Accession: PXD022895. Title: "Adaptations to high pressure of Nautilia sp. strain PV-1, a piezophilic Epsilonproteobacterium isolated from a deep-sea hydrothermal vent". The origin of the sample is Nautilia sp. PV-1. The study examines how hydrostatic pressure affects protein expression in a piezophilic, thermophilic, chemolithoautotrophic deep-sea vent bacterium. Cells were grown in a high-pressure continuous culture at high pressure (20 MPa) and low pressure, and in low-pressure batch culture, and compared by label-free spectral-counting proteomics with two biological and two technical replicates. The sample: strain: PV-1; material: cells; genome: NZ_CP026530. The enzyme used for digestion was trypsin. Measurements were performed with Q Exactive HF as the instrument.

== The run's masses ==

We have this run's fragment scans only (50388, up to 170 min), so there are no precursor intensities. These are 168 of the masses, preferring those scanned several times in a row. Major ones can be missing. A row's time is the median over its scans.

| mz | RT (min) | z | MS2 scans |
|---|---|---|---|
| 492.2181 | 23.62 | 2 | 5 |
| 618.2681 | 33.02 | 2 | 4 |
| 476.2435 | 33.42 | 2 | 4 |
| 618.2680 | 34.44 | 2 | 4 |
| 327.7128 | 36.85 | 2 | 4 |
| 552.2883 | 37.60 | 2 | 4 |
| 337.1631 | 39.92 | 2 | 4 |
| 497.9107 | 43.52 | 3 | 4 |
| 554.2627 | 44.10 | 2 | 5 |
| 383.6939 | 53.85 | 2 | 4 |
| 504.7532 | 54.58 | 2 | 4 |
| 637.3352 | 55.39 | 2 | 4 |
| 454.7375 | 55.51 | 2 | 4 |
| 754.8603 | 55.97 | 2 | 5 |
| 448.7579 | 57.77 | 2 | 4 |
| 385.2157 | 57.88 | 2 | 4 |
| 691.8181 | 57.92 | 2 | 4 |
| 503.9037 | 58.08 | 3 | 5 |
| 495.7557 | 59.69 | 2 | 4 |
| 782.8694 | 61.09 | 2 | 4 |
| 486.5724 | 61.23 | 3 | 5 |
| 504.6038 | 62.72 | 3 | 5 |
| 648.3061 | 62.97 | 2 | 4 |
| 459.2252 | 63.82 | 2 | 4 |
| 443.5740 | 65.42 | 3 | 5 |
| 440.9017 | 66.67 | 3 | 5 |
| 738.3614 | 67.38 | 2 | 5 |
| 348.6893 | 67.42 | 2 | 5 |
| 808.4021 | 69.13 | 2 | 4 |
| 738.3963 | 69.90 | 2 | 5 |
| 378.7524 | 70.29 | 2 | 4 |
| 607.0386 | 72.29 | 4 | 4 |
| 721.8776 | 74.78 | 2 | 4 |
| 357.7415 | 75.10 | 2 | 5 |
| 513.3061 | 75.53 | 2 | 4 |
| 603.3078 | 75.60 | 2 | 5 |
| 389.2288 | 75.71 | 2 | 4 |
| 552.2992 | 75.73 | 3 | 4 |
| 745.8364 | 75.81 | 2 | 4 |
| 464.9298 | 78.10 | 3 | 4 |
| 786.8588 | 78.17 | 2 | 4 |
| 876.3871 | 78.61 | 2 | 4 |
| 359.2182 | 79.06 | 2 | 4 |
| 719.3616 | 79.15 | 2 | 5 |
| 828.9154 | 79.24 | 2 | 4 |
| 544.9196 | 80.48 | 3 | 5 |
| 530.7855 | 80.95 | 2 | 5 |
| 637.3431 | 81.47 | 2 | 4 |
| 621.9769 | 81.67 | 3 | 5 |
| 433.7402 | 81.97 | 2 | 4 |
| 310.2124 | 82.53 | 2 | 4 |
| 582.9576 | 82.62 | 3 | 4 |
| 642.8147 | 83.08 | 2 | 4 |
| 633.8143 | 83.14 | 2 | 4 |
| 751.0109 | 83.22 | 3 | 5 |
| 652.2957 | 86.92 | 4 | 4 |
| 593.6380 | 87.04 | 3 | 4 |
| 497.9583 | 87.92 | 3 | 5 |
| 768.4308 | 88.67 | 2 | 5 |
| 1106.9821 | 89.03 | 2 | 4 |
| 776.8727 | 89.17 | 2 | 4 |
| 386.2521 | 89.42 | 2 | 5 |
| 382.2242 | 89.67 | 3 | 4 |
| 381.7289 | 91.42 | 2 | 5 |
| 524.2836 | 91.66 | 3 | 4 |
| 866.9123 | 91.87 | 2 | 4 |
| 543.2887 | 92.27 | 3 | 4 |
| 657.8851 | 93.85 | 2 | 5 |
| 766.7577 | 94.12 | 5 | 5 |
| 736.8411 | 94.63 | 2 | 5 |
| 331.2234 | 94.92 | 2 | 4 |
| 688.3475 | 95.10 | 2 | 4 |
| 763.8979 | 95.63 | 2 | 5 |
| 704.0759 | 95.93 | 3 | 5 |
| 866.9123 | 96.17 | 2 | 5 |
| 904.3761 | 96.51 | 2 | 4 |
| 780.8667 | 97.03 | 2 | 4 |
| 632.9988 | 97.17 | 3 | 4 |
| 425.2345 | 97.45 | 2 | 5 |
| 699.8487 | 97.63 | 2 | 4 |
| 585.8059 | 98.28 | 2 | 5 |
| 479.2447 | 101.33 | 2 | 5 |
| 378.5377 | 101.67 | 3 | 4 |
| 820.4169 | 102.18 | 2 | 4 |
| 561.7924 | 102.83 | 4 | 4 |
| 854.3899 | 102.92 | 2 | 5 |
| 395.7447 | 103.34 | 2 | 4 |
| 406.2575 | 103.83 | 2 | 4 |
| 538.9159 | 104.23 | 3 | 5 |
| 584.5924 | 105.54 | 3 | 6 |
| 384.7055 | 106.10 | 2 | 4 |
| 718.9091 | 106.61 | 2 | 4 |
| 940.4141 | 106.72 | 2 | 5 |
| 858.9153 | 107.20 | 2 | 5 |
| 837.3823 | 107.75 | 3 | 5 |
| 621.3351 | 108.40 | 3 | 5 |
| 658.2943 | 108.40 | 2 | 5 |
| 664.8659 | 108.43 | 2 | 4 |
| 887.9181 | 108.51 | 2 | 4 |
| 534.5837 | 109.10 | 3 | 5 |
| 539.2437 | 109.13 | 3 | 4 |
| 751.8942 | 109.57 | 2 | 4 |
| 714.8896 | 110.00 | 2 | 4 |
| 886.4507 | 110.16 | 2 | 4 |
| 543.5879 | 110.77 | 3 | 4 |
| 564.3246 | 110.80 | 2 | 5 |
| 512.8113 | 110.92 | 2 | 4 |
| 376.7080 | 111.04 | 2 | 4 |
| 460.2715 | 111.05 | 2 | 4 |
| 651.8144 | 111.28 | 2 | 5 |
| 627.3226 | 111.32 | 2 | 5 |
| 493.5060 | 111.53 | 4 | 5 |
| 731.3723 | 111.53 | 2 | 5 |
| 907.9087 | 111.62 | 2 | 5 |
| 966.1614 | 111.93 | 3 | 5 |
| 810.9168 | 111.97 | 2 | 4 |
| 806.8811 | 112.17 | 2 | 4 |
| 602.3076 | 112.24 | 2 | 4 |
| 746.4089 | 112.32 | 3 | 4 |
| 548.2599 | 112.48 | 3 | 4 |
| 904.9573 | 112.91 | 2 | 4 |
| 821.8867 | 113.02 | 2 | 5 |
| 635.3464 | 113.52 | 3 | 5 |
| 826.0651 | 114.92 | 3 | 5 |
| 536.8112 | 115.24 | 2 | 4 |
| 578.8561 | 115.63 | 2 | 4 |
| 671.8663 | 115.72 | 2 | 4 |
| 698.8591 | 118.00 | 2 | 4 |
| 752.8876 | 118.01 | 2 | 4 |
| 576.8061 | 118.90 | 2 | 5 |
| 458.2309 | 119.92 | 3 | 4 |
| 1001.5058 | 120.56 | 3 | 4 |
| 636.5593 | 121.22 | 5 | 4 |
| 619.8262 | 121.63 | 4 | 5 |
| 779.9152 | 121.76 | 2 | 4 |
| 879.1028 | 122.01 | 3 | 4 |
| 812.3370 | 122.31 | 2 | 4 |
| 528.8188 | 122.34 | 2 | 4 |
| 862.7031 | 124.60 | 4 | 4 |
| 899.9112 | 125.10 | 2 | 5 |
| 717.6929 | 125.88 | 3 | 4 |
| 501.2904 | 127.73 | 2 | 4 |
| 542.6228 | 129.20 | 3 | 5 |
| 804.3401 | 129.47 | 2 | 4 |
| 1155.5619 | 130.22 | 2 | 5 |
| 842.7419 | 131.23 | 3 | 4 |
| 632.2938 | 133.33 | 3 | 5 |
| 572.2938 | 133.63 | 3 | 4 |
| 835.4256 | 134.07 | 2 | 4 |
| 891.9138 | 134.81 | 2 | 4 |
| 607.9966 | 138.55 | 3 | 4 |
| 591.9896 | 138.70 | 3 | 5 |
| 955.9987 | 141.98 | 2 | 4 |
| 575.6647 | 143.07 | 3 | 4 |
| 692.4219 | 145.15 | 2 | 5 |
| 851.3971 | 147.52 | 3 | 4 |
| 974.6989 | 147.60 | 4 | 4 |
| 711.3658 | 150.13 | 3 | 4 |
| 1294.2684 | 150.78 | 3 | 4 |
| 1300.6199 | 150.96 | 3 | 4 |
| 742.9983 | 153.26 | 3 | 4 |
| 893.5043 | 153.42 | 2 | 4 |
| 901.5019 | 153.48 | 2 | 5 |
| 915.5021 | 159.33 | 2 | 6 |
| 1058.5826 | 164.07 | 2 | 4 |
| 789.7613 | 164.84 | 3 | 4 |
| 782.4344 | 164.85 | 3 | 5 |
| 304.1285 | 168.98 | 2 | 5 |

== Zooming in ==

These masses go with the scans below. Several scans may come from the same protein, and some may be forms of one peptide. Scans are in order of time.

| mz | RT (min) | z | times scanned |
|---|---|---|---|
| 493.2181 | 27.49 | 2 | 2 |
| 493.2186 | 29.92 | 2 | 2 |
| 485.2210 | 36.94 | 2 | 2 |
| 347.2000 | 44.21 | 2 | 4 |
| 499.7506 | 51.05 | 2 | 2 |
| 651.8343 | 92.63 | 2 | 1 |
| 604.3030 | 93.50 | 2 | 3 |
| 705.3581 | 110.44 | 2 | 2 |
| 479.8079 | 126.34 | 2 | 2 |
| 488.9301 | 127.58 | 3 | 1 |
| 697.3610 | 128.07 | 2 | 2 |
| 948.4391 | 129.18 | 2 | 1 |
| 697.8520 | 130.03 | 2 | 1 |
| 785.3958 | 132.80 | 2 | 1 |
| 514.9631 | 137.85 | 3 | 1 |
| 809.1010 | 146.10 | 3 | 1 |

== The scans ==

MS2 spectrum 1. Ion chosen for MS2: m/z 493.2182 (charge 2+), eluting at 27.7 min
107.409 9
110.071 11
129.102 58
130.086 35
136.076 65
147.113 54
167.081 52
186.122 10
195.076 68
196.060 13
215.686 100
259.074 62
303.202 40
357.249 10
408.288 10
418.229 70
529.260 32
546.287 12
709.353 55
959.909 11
Candidates:
- EM[+15.9949]YQDGVK [confident, 99%]
Source protein: Uncharacterized protein (NAMH_1288, B9L5P3, Nautilia profundicola)
Interpreted peaks: 129.102: y1-H2O, 130.086: y1-NH3, 136.076: Imm-Y, 147.113: y1, 259.074: b2-H2O, 303.202: y3, 418.229: y4, 529.260: y5-NH3, 546.287: y5, 709.353: y6

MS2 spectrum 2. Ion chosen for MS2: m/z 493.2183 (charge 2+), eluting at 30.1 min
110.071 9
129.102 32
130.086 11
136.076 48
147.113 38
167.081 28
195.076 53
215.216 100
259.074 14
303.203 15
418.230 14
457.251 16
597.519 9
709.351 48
Same precursor as scan 1, but 2 min later. Recurring here: scan 1's y1, y3, y4 and y6.
Candidates:
- EM[+15.9949]YQDGVK [confident, 99%]
Source protein: Uncharacterized protein (NAMH_1288, B9L5P3, Nautilia profundicola)
Interpreted peaks: 129.102: y1-H2O, 130.086: y1-NH3, 136.076: Imm-Y, 147.113: y1, 259.074: b2-H2O, 303.203: y3, 418.230: y4, 709.351: y6

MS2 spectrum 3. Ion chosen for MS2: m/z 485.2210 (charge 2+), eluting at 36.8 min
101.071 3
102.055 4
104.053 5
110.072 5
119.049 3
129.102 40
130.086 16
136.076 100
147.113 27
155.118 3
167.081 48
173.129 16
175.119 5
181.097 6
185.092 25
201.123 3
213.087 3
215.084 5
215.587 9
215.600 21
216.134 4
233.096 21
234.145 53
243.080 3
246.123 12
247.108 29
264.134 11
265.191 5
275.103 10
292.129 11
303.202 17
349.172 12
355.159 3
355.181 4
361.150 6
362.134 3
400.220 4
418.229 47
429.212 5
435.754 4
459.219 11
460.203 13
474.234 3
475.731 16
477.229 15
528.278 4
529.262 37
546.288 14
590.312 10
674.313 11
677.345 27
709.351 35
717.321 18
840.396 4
Relative to scan 1, this peptide measures about 15.99 Da lighter. The peaks in common include that scan's y1, y3, y4, y5 and y6.
Candidates:
- EMYQDGVK [confident, 99%]
Source protein: Uncharacterized protein (NAMH_1288, B9L5P3, Nautilia profundicola)
Interpreted peaks: 101.071: Imm-Q, 102.055: a1, 104.053: Imm-M, 129.102: y1-H2O, 130.086: y1-NH3, 136.076: Imm-Y, 147.113: y1, 233.096: a2, 243.080: b2-H2O, 264.134: YQ-CO internal, 292.129: YQ internal, 303.202: y3, 355.181: y6++, 400.220: y4-H2O, 418.229: y4, 528.278: y5-H2O, 529.262: y5-NH3, 546.288: y5, 709.351: y6, 840.396: y7

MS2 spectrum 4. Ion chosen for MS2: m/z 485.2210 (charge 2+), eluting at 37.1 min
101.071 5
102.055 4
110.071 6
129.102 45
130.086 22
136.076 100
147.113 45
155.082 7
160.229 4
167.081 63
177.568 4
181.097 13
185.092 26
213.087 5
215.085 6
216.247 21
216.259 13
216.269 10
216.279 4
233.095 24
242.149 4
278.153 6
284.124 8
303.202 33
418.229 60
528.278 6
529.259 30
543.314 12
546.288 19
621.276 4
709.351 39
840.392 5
The same precursor as scan 3 and at about the same time. Recurring here: scan 3's y1, y3, y4, y5, y6 and y7.
Candidates:
- EMYQDGVK [confident, 99%]
Source protein: Uncharacterized protein (NAMH_1288, B9L5P3, Nautilia profundicola)
Interpreted peaks: 101.071: Imm-Q, 102.055: a1, 129.102: y1-H2O, 130.086: y1-NH3, 136.076: Imm-Y, 147.113: y1, 233.095: a2, 303.202: y3, 418.229: y4, 528.278: y5-H2O, 529.259: y5-NH3, 546.288: y5, 709.351: y6, 840.392: y7

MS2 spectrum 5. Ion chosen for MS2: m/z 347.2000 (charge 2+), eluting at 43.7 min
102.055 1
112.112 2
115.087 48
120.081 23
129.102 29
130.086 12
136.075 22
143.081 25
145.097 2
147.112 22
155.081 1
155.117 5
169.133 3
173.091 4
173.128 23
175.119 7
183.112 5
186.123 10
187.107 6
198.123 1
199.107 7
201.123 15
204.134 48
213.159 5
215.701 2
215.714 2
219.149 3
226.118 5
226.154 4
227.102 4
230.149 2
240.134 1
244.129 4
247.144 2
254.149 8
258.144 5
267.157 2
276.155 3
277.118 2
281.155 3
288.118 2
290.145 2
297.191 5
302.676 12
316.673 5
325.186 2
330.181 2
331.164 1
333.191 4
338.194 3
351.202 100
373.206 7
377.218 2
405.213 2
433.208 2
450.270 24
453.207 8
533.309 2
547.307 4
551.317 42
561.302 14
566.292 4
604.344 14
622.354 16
Candidates: unknown

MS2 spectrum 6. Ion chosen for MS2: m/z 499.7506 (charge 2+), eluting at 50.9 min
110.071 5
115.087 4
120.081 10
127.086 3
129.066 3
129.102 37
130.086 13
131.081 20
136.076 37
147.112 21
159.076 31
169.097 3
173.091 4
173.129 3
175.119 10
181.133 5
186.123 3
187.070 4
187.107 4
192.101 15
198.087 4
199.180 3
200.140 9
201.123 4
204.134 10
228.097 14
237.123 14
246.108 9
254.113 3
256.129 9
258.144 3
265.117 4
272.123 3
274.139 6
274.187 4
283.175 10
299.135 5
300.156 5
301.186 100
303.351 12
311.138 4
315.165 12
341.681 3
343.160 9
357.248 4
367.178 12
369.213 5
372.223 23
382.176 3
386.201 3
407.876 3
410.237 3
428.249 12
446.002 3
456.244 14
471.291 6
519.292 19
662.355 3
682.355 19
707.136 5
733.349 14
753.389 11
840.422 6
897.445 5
Candidates:
- TGSAYFAPGK [confident, 99%]
Source protein: Malate dehydrogenase (mdh, B9L5I9, Nautilia profundicola)
Interpreted peaks: 120.081: Imm-F, 129.102: y1-H2O, 130.086: y1-NH3, 131.081: a2, 136.076: Imm-Y, 147.112: y1, 159.076: b2, 169.097: AP internal, 186.123: y2-H2O, 187.107: y2-NH3, 204.134: y2, 228.097: b3-H2O, 246.108: b3, 283.175: y3-H2O, 299.135: b4-H2O, 301.186: y3, 311.138: YF internal, 341.681: y6++, 372.223: y4, 382.176: AYF internal, 519.292: y5, 682.355: y6, 753.389: y7, 840.422: y8, 897.445: y9

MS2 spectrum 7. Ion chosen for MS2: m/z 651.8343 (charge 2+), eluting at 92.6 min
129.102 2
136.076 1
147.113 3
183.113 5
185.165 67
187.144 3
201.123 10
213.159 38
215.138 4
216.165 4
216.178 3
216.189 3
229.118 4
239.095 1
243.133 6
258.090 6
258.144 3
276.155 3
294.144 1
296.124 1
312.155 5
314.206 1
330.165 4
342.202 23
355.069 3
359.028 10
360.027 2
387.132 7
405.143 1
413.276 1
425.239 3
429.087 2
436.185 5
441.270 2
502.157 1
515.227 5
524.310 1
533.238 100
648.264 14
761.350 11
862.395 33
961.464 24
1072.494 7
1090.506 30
Candidates:
- VIEVTLDPC[+57.0215]EK [confident, 99%]
Source protein: Malate dehydrogenase (mdh, B9L5I9, Nautilia profundicola)
Interpreted peaks: 129.102: y1-H2O, 147.113: y1, 183.113: VT-H2O internal, 185.165: a2, 187.144: TL-CO internal, 201.123: VT internal, 213.159: b2, 215.138: TL internal, 229.118: EV internal, 243.133: IE internal, 258.090: PC[+57.0215] internal, 258.144: y2-H2O, 276.155: y2, 312.155: EVT-H2O internal, 314.206: a3, 330.165: EVT internal, 342.202: b3, 387.132: PC[+57.0215]E internal, 413.276: a4, 436.185: y3, 441.270: b4, 502.157: DPC[+57.0215]E internal, 515.227: y4-H2O, 524.310: b5-H2O, 533.238: y4, 648.264: y5, 761.350: y6, 862.395: y7, 961.464: y8, 1072.494: y9-H2O, 1090.506: y9

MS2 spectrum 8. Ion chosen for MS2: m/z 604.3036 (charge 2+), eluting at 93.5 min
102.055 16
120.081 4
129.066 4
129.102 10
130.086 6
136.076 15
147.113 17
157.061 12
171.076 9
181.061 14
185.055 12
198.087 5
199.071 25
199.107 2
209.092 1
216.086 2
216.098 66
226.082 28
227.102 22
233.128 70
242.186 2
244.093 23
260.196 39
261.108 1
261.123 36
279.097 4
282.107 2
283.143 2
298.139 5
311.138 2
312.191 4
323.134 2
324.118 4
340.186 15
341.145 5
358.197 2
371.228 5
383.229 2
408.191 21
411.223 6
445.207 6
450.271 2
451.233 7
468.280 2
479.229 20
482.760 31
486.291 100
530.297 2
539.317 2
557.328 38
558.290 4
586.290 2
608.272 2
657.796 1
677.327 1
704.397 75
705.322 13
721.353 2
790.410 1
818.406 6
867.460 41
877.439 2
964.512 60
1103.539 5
Candidates:
- NEPYFAPEIK [confident, 99%]
Source protein: Uncharacterized protein (NAMH_1288, B9L5P3, Nautilia profundicola)
Interpreted peaks: 102.055: Imm-E, 120.081: Imm-F, 129.102: y1-H2O, 130.086: y1-NH3, 136.076: Imm-Y, 147.113: y1, 199.107: EP-CO internal, 209.092: EP-H2O internal, 216.098: a2, 226.082: b2-H2O, 227.102: EP internal, 233.128: PY-CO internal, 242.186: y2-H2O, 244.093: b2, 260.196: y2, 261.123: PY internal, 283.143: YF-CO internal, 298.139: APE internal, 311.138: YF internal, 323.134: b3-H2O, 324.118: b3-NH3, 340.186: PEI internal, 341.145: b3, 371.228: y3-H2O, 408.191: PYF internal, 411.223: APEI internal, 445.207: FAPE internal, 468.280: y4-H2O, 479.229: PYFA internal, 482.760: y8++, 486.291: y4, 539.317: y5-H2O, 557.328: y5, 704.397: y6, 705.322: PYFAPE internal, 867.460: y7, 964.512: y8

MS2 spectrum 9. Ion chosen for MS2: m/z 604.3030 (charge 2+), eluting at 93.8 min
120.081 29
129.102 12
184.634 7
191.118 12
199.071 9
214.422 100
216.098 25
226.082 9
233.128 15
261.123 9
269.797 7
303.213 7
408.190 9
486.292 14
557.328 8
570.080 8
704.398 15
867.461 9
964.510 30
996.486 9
Same precursor as scan 8 and at about the same time. Recurring here: scan 8's y4, y5, y6, y7 and y8.
Candidates:
- NEPYFAPEIK [confident, 99%]
Source protein: Uncharacterized protein (NAMH_1288, B9L5P3, Nautilia profundicola)
Interpreted peaks: 120.081: Imm-F, 129.102: y1-H2O, 216.098: a2, 226.082: b2-H2O, 233.128: PY-CO internal, 261.123: PY internal, 408.190: PYF internal, 486.292: y4, 557.328: y5, 704.398: y6, 867.461: y7, 964.510: y8

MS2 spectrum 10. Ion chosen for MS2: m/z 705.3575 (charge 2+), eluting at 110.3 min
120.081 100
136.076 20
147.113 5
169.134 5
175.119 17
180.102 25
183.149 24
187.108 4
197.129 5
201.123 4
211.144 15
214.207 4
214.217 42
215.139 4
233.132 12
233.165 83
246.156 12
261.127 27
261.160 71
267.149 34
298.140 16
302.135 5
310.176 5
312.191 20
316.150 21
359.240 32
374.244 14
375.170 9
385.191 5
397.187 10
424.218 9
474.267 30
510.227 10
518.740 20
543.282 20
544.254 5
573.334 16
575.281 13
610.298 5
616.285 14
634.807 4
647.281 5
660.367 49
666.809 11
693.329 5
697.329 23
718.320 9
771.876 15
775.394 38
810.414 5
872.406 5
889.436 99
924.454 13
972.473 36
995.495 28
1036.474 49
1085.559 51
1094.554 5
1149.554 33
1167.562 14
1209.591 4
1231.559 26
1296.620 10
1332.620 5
Candidates:
- IFLM[+15.9949]NDSVDLAR [confident, 99%]
Source protein: Uncharacterized protein (NAMH_1288, B9L5P3, Nautilia profundicola)
Interpreted peaks: 120.081: Imm-F, 175.119: y1, 187.108: SV internal, 233.132: LM[+15.9949]-CO internal, 233.165: a2, 246.156: y2, 261.127: LM[+15.9949] internal, 261.160: b2, 302.135: DSV internal, 359.240: y3, 374.244: b3, 375.170: LM[+15.9949]N internal, 474.267: y4, 510.227: y9-NH3++, 518.740: y9++, 543.282: y10-CH4SO++, 573.334: y5, 575.281: y10++, 660.367: y6, 775.394: y7, 872.406: y8-NH3, 889.436: y8, 972.473: y9-CH4SO, 1036.474: y9, 1085.559: y10-CH4SO, 1149.554: y10, 1296.620: y11

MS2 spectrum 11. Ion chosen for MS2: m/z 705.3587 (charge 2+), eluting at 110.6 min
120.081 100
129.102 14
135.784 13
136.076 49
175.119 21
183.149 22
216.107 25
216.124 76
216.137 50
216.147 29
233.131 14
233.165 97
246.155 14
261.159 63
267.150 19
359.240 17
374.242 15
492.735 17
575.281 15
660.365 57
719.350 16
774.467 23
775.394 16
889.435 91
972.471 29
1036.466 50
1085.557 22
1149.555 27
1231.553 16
Same precursor as scan 10 and at about the same time. Shared peaks include that scan's y2, y3, y6, y7, y8, y9, y10 and y10++.
Candidates:
- IFLM[+15.9949]NDSVDLAR [confident, 99%]
Source protein: Uncharacterized protein (NAMH_1288, B9L5P3, Nautilia profundicola)
Interpreted peaks: 120.081: Imm-F, 175.119: y1, 233.165: a2, 246.155: y2, 261.159: b2, 359.240: y3, 374.242: b3, 575.281: y10++, 660.365: y6, 775.394: y7, 889.435: y8, 972.471: y9-CH4SO, 1036.466: y9, 1085.557: y10-CH4SO, 1149.555: y10

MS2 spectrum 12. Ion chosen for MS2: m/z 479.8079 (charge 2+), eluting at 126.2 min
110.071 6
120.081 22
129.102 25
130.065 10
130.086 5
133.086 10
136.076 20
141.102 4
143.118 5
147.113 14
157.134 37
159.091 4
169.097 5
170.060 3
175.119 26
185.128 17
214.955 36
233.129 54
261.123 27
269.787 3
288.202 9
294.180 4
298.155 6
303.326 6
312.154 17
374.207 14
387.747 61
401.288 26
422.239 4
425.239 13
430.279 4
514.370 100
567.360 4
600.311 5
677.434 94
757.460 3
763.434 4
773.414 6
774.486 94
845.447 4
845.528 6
Candidates:
- IAPYLLLR [confident, 99%]
Source protein: Hydrogenase, EchA subunit (NAMH_0630, B9L8T8, Nautilia profundicola)
Interpreted peaks: 136.076: Imm-Y, 141.102: AP-CO internal, 157.134: a2, 169.097: AP internal, 175.119: y1, 185.128: b2, 233.129: PY-CO internal, 261.123: PY internal, 288.202: y2, 374.207: PYL internal, 387.747: y6++, 401.288: y3, 514.370: y4, 677.434: y5, 757.460: y6-NH3, 774.486: y6, 845.528: y7

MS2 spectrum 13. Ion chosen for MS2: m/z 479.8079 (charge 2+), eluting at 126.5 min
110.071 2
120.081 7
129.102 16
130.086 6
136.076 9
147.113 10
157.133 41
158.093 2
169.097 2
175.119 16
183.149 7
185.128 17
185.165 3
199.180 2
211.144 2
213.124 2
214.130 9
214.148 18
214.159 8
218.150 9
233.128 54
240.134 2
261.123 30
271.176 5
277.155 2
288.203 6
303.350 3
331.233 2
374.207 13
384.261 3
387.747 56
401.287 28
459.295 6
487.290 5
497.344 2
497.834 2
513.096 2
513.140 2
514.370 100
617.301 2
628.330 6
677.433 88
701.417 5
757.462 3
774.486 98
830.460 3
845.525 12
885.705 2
Same precursor as scan 12 and at about the same time. Shared peaks include that scan's y1, y2, y3, y4, y5, y6, y6++ and y7.
Candidates:
- IAPYLLLR [confident, 99%]
Source protein: Hydrogenase, EchA subunit (NAMH_0630, B9L8T8, Nautilia profundicola)
Interpreted peaks: 136.076: Imm-Y, 157.133: a2, 158.093: y1-NH3, 169.097: AP internal, 175.119: y1, 185.128: b2, 233.128: PY-CO internal, 261.123: PY internal, 271.176: y2-NH3, 277.155: YL internal, 288.203: y2, 374.207: PYL internal, 384.261: y3-NH3, 387.747: y6++, 401.287: y3, 487.290: PYLL internal, 497.344: y4-NH3, 514.370: y4, 677.433: y5, 757.462: y6-NH3, 774.486: y6, 845.525: y7

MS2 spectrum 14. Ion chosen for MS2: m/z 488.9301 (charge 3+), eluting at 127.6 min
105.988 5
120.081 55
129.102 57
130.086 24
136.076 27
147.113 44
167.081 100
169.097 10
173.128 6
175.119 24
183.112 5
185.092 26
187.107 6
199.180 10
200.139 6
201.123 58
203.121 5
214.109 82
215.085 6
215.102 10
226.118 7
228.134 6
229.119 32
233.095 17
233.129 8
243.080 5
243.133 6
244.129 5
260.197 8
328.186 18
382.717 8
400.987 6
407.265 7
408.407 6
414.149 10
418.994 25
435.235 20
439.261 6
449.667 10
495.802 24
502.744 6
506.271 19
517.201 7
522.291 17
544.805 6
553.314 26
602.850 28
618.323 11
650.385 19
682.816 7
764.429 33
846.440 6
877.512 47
Candidates:
- EMVDILNKDFLK [confident, 99%]
Source protein: Malate dehydrogenase (mdh, B9L5I9, Nautilia profundicola)
Interpreted peaks: 120.081: Imm-F, 129.102: y1-H2O, 130.086: y1-NH3, 147.113: y1, 233.095: a2, 243.080: b2-H2O, 260.197: y2, 328.186: VDI internal, 382.717: y6++, 407.265: y3, 439.261: y7++, 495.802: y8++, 522.291: y4, 544.805: y9-NH3++, 553.314: y9++, 602.850: y10++, 650.385: y5, 764.429: y6, 877.512: y7

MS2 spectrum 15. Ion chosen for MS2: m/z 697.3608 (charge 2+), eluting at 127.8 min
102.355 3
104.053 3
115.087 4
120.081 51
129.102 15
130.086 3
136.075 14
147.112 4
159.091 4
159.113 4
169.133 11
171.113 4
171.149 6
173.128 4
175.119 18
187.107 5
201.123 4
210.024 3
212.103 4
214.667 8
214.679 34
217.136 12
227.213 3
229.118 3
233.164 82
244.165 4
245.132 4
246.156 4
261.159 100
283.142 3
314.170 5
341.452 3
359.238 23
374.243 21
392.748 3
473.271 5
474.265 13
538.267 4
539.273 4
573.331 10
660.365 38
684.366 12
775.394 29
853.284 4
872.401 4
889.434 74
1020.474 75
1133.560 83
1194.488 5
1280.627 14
Against scan 10, this peptide measures about 15.99 Da lighter. The peaks in common include scan 10's y1, y2, y3, y4, y5, y6, y7 and y8. Moved by the same mass: scan 10's y9 to 1020.474, y10 to 1133.560, y11 to 1280.627.
Candidates:
- IFLMNDSVDLAR [confident, 99%]
Source protein: Uncharacterized protein (NAMH_1288, B9L5P3, Nautilia profundicola)
Interpreted peaks: 104.053: Imm-M, 120.081: Imm-F, 159.113: SV-CO internal, 175.119: y1, 187.107: SV internal, 201.123: DL-CO internal, 217.136: LM-CO internal, 229.118: DL internal, 233.164: a2, 245.132: LM internal, 246.156: y2, 261.159: b2, 359.238: y3, 374.243: b3, 474.265: y4, 573.331: y5, 660.365: y6, 775.394: y7, 872.401: y8-NH3, 889.434: y8, 1020.474: y9, 1133.560: y10, 1280.627: y11

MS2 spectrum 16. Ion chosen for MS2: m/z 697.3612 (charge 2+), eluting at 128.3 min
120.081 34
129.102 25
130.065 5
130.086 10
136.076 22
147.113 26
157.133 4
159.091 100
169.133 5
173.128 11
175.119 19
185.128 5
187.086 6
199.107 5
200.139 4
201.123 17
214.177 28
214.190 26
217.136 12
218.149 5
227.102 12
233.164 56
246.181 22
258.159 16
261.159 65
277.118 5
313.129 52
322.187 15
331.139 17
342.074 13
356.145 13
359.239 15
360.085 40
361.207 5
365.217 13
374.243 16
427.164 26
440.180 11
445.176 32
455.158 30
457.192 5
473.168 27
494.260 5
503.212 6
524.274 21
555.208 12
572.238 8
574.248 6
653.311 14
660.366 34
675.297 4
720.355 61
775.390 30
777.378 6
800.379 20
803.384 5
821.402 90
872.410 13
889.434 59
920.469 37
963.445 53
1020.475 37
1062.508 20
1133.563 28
Same precursor as scan 15 and at about the same time. The peaks in common include scan 15's b3, y1, y3, y6, y7, y8, y9 and y10.
Candidates:
- IFLMNDSVDLAR [confident, 99%]
Source protein: Uncharacterized protein (NAMH_1288, B9L5P3, Nautilia profundicola)
Interpreted peaks: 120.081: Imm-F, 175.119: y1, 233.164: a2, 261.159: b2, 359.239: y3, 374.243: b3, 660.366: y6, 775.390: y7, 872.410: y8-NH3, 889.434: y8, 1020.475: y9, 1133.563: y10
Further peaks fit a co-eluting peptide: GSWVYFEYDVK (2+), giving 147.113: y1, 246.181: y2, 331.139: b3, 361.207: y3, 524.274: y4, 653.311: y5, 800.379: y6, 963.445: y7, 1062.508: y8

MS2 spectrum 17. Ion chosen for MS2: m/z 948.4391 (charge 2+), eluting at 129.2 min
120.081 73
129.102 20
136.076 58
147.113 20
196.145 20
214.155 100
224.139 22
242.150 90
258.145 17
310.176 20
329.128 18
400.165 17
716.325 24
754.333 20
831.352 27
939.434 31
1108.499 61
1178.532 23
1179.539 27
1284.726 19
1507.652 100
Candidates:
- QIFPC[+57.0215]AAYLDGEYGYK with an M+1 precursor [probable, 90%]
Source protein: Malate dehydrogenase (mdh, B9L5I9, Nautilia profundicola)
Interpreted peaks: 120.081: Imm-F, 129.102: y1-H2O, 136.076: Imm-Y, 147.113: y1, 214.155: a2, 224.139: b2-H2O, 242.150: b2, 310.176: y2, 329.128: PC[+57.0215]A internal, 400.165: PC[+57.0215]AA internal, 716.325: y6, 831.352: y7, 1178.532: y10, 1179.539: b10

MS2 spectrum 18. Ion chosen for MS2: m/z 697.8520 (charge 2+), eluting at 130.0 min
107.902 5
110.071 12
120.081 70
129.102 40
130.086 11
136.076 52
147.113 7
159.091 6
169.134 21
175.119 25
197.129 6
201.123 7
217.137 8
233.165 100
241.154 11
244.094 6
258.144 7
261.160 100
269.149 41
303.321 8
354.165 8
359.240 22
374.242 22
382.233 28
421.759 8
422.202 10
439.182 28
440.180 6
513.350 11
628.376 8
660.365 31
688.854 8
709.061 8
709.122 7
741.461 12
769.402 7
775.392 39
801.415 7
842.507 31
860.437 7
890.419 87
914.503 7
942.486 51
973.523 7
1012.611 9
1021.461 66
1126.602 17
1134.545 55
Compared with scan 16, this peptide measures about 0.98 Da heavier. The peaks in common include that scan's b2, b3, y1, y3, y6 and y7. Moved by the same mass: that scan's y8 to 890.419, y9 to 1021.461, y10 to 1134.545.
Candidates:
- IFLMN[+0.9840]DSVDLAR [confident, 99%]
Source protein: Uncharacterized protein (NAMH_1288, B9L5P3, Nautilia profundicola)
Interpreted peaks: 120.081: Imm-F, 175.119: y1, 233.165: a2, 261.160: b2, 359.240: y3, 374.242: b3, 660.365: y6, 688.854: p-H2O++, 775.392: y7, 890.419: y8, 1021.461: y9, 1134.545: y10

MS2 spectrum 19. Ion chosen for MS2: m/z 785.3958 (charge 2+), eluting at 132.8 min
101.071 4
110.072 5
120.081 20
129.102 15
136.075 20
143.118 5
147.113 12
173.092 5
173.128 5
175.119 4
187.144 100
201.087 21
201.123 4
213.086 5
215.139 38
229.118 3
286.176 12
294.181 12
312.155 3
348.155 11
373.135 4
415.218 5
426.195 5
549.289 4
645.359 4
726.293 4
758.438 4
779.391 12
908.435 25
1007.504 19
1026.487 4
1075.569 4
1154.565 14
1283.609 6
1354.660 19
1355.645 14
Candidates:
- TIAEFVENEEIFK with an M+1 precursor [confident, 99%]
Source protein: Diguanylate cyclase/phosphodiesterase (NAMH_0747, B9L942, Nautilia profundicola)
Interpreted peaks: 120.081: Imm-F, 129.102: y1-H2O, 147.113: y1, 173.092: AE-CO internal, 187.144: a2, 201.087: AE internal, 201.123: VE-CO internal, 215.139: b2, 229.118: VE internal, 286.176: b3, 294.181: y2, 348.155: AEF internal, 373.135: ENE internal, 415.218: b4, 779.391: y6, 908.435: y7, 1007.504: y8, 1154.565: y9, 1283.609: y10, 1354.660: y11

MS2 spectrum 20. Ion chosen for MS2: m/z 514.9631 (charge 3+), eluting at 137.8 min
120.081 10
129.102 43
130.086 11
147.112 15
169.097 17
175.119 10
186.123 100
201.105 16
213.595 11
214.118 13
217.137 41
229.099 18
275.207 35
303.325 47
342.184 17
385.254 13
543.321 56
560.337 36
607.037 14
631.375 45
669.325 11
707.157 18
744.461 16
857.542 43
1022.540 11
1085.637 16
Candidates:
- NVMLPMLIAGIDKK [confident, 99%]
Source protein: Cell division protein ftse (NAMH_0518, B9L8H8, Nautilia profundicola)
Interpreted peaks: 129.102: y1-H2O, 130.086: y1-NH3, 147.112: y1, 186.123: a2, 201.105: PM-CO internal, 214.118: b2, 229.099: PM internal, 275.207: y2, 342.184: MLP internal, 543.321: y10++, 560.337: y5, 631.375: y6, 744.461: y7, 857.542: y8, 1022.540: b10-H2O, 1085.637: y10

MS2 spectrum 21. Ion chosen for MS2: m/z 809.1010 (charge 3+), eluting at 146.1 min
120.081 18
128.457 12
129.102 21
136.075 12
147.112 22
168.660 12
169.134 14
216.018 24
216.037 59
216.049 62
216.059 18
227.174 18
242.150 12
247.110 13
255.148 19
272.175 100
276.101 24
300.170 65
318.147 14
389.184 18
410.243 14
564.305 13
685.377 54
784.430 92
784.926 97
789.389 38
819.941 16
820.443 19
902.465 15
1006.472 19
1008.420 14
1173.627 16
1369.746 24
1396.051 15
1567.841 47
Candidates:
- WLLGAM[+15.9949]VAPTPVSAILHSATM[+15.9949]VK [probable, 90%]
Source protein: Hydrogenase, EchA subunit (NAMH_0630, B9L8T8, Nautilia profundicola)
Interpreted peaks: 129.102: y1-H2O, 147.112: y1, 227.174: LL internal, 242.150: LGA internal, 247.110: M[+15.9949]V internal, 272.175: a2, 276.101: GAM[+15.9949] internal, 300.170: b2, 318.147: AM[+15.9949]V internal, 389.184: LGAM[+15.9949] internal, 685.377: y13++, 784.430: y15++, 784.926: y15++ iso1, 789.389: y7, 819.941: y16++, 820.443: y16++ iso1, 902.465: y8, 1173.627: y11, 1369.746: y13, 1567.841: y15

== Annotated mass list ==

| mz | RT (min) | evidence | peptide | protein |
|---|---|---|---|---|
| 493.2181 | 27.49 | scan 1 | EM[+15.9949]YQDGVK | Uncharacterized protein (B9L5P3) |
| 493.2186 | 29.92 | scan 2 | EM[+15.9949]YQDGVK | Uncharacterized protein (B9L5P3) |
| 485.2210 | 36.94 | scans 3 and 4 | EMYQDGVK | Uncharacterized protein (B9L5P3) |
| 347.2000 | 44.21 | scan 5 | no label | - |
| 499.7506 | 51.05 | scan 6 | TGSAYFAPGK | mdh |
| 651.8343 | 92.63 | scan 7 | VIEVTLDPC[+57.0215]EK | mdh |
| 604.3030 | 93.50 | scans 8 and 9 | NEPYFAPEIK | Uncharacterized protein (B9L5P3) |
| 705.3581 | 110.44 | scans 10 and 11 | IFLM[+15.9949]NDSVDLAR | Uncharacterized protein (B9L5P3) |
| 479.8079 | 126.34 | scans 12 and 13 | IAPYLLLR | Hydrogenase, EchA subunit (B9L8T8) |
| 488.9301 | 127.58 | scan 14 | EMVDILNKDFLK | mdh |
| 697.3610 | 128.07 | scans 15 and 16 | IFLMNDSVDLAR | Uncharacterized protein (B9L5P3) |
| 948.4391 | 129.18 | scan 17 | QIFPC[+57.0215]AAYLDGEYGYK with an M+1 precursor | mdh |
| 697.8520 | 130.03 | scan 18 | IFLMN[+0.9840]DSVDLAR | Uncharacterized protein (B9L5P3) |
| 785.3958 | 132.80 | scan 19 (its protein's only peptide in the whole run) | TIAEFVENEEIFK with an M+1 precursor | Diguanylate cyclase/phosphodiesterase (B9L942) (rests on one peptide) |
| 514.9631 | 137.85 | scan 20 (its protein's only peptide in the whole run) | NVMLPMLIAGIDKK | Cell division protein ftse (B9L8H8) (rests on one peptide) |
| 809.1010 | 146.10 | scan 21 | WLLGAM[+15.9949]VAPTPVSAILHSATM[+15.9949]VK | Hydrogenase, EchA subunit (B9L8T8) |

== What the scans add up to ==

- Scans 1, 2, 3, 4, 8, 9, 10, 11, 15, 16 and 18: 3 peptides of Uncharacterized protein (NAMH_1288, B9L5P3, Nautilia profundicola). These scans cover residues 37-48, 67-74 and 90-99 of its 118 residues.
- Scans 6, 7, 14 and 17: 4 peptides of Malate dehydrogenase (mdh, B9L5I9, Nautilia profundicola). These scans cover residues 223-232, 247-262, 280-290 and 302-313 of its 316 residues.
- Scans 12, 13 and 21: 2 peptides of Hydrogenase, EchA subunit (NAMH_0630, B9L8T8, Nautilia profundicola). These scans cover residues 268-298 of its 619 residues.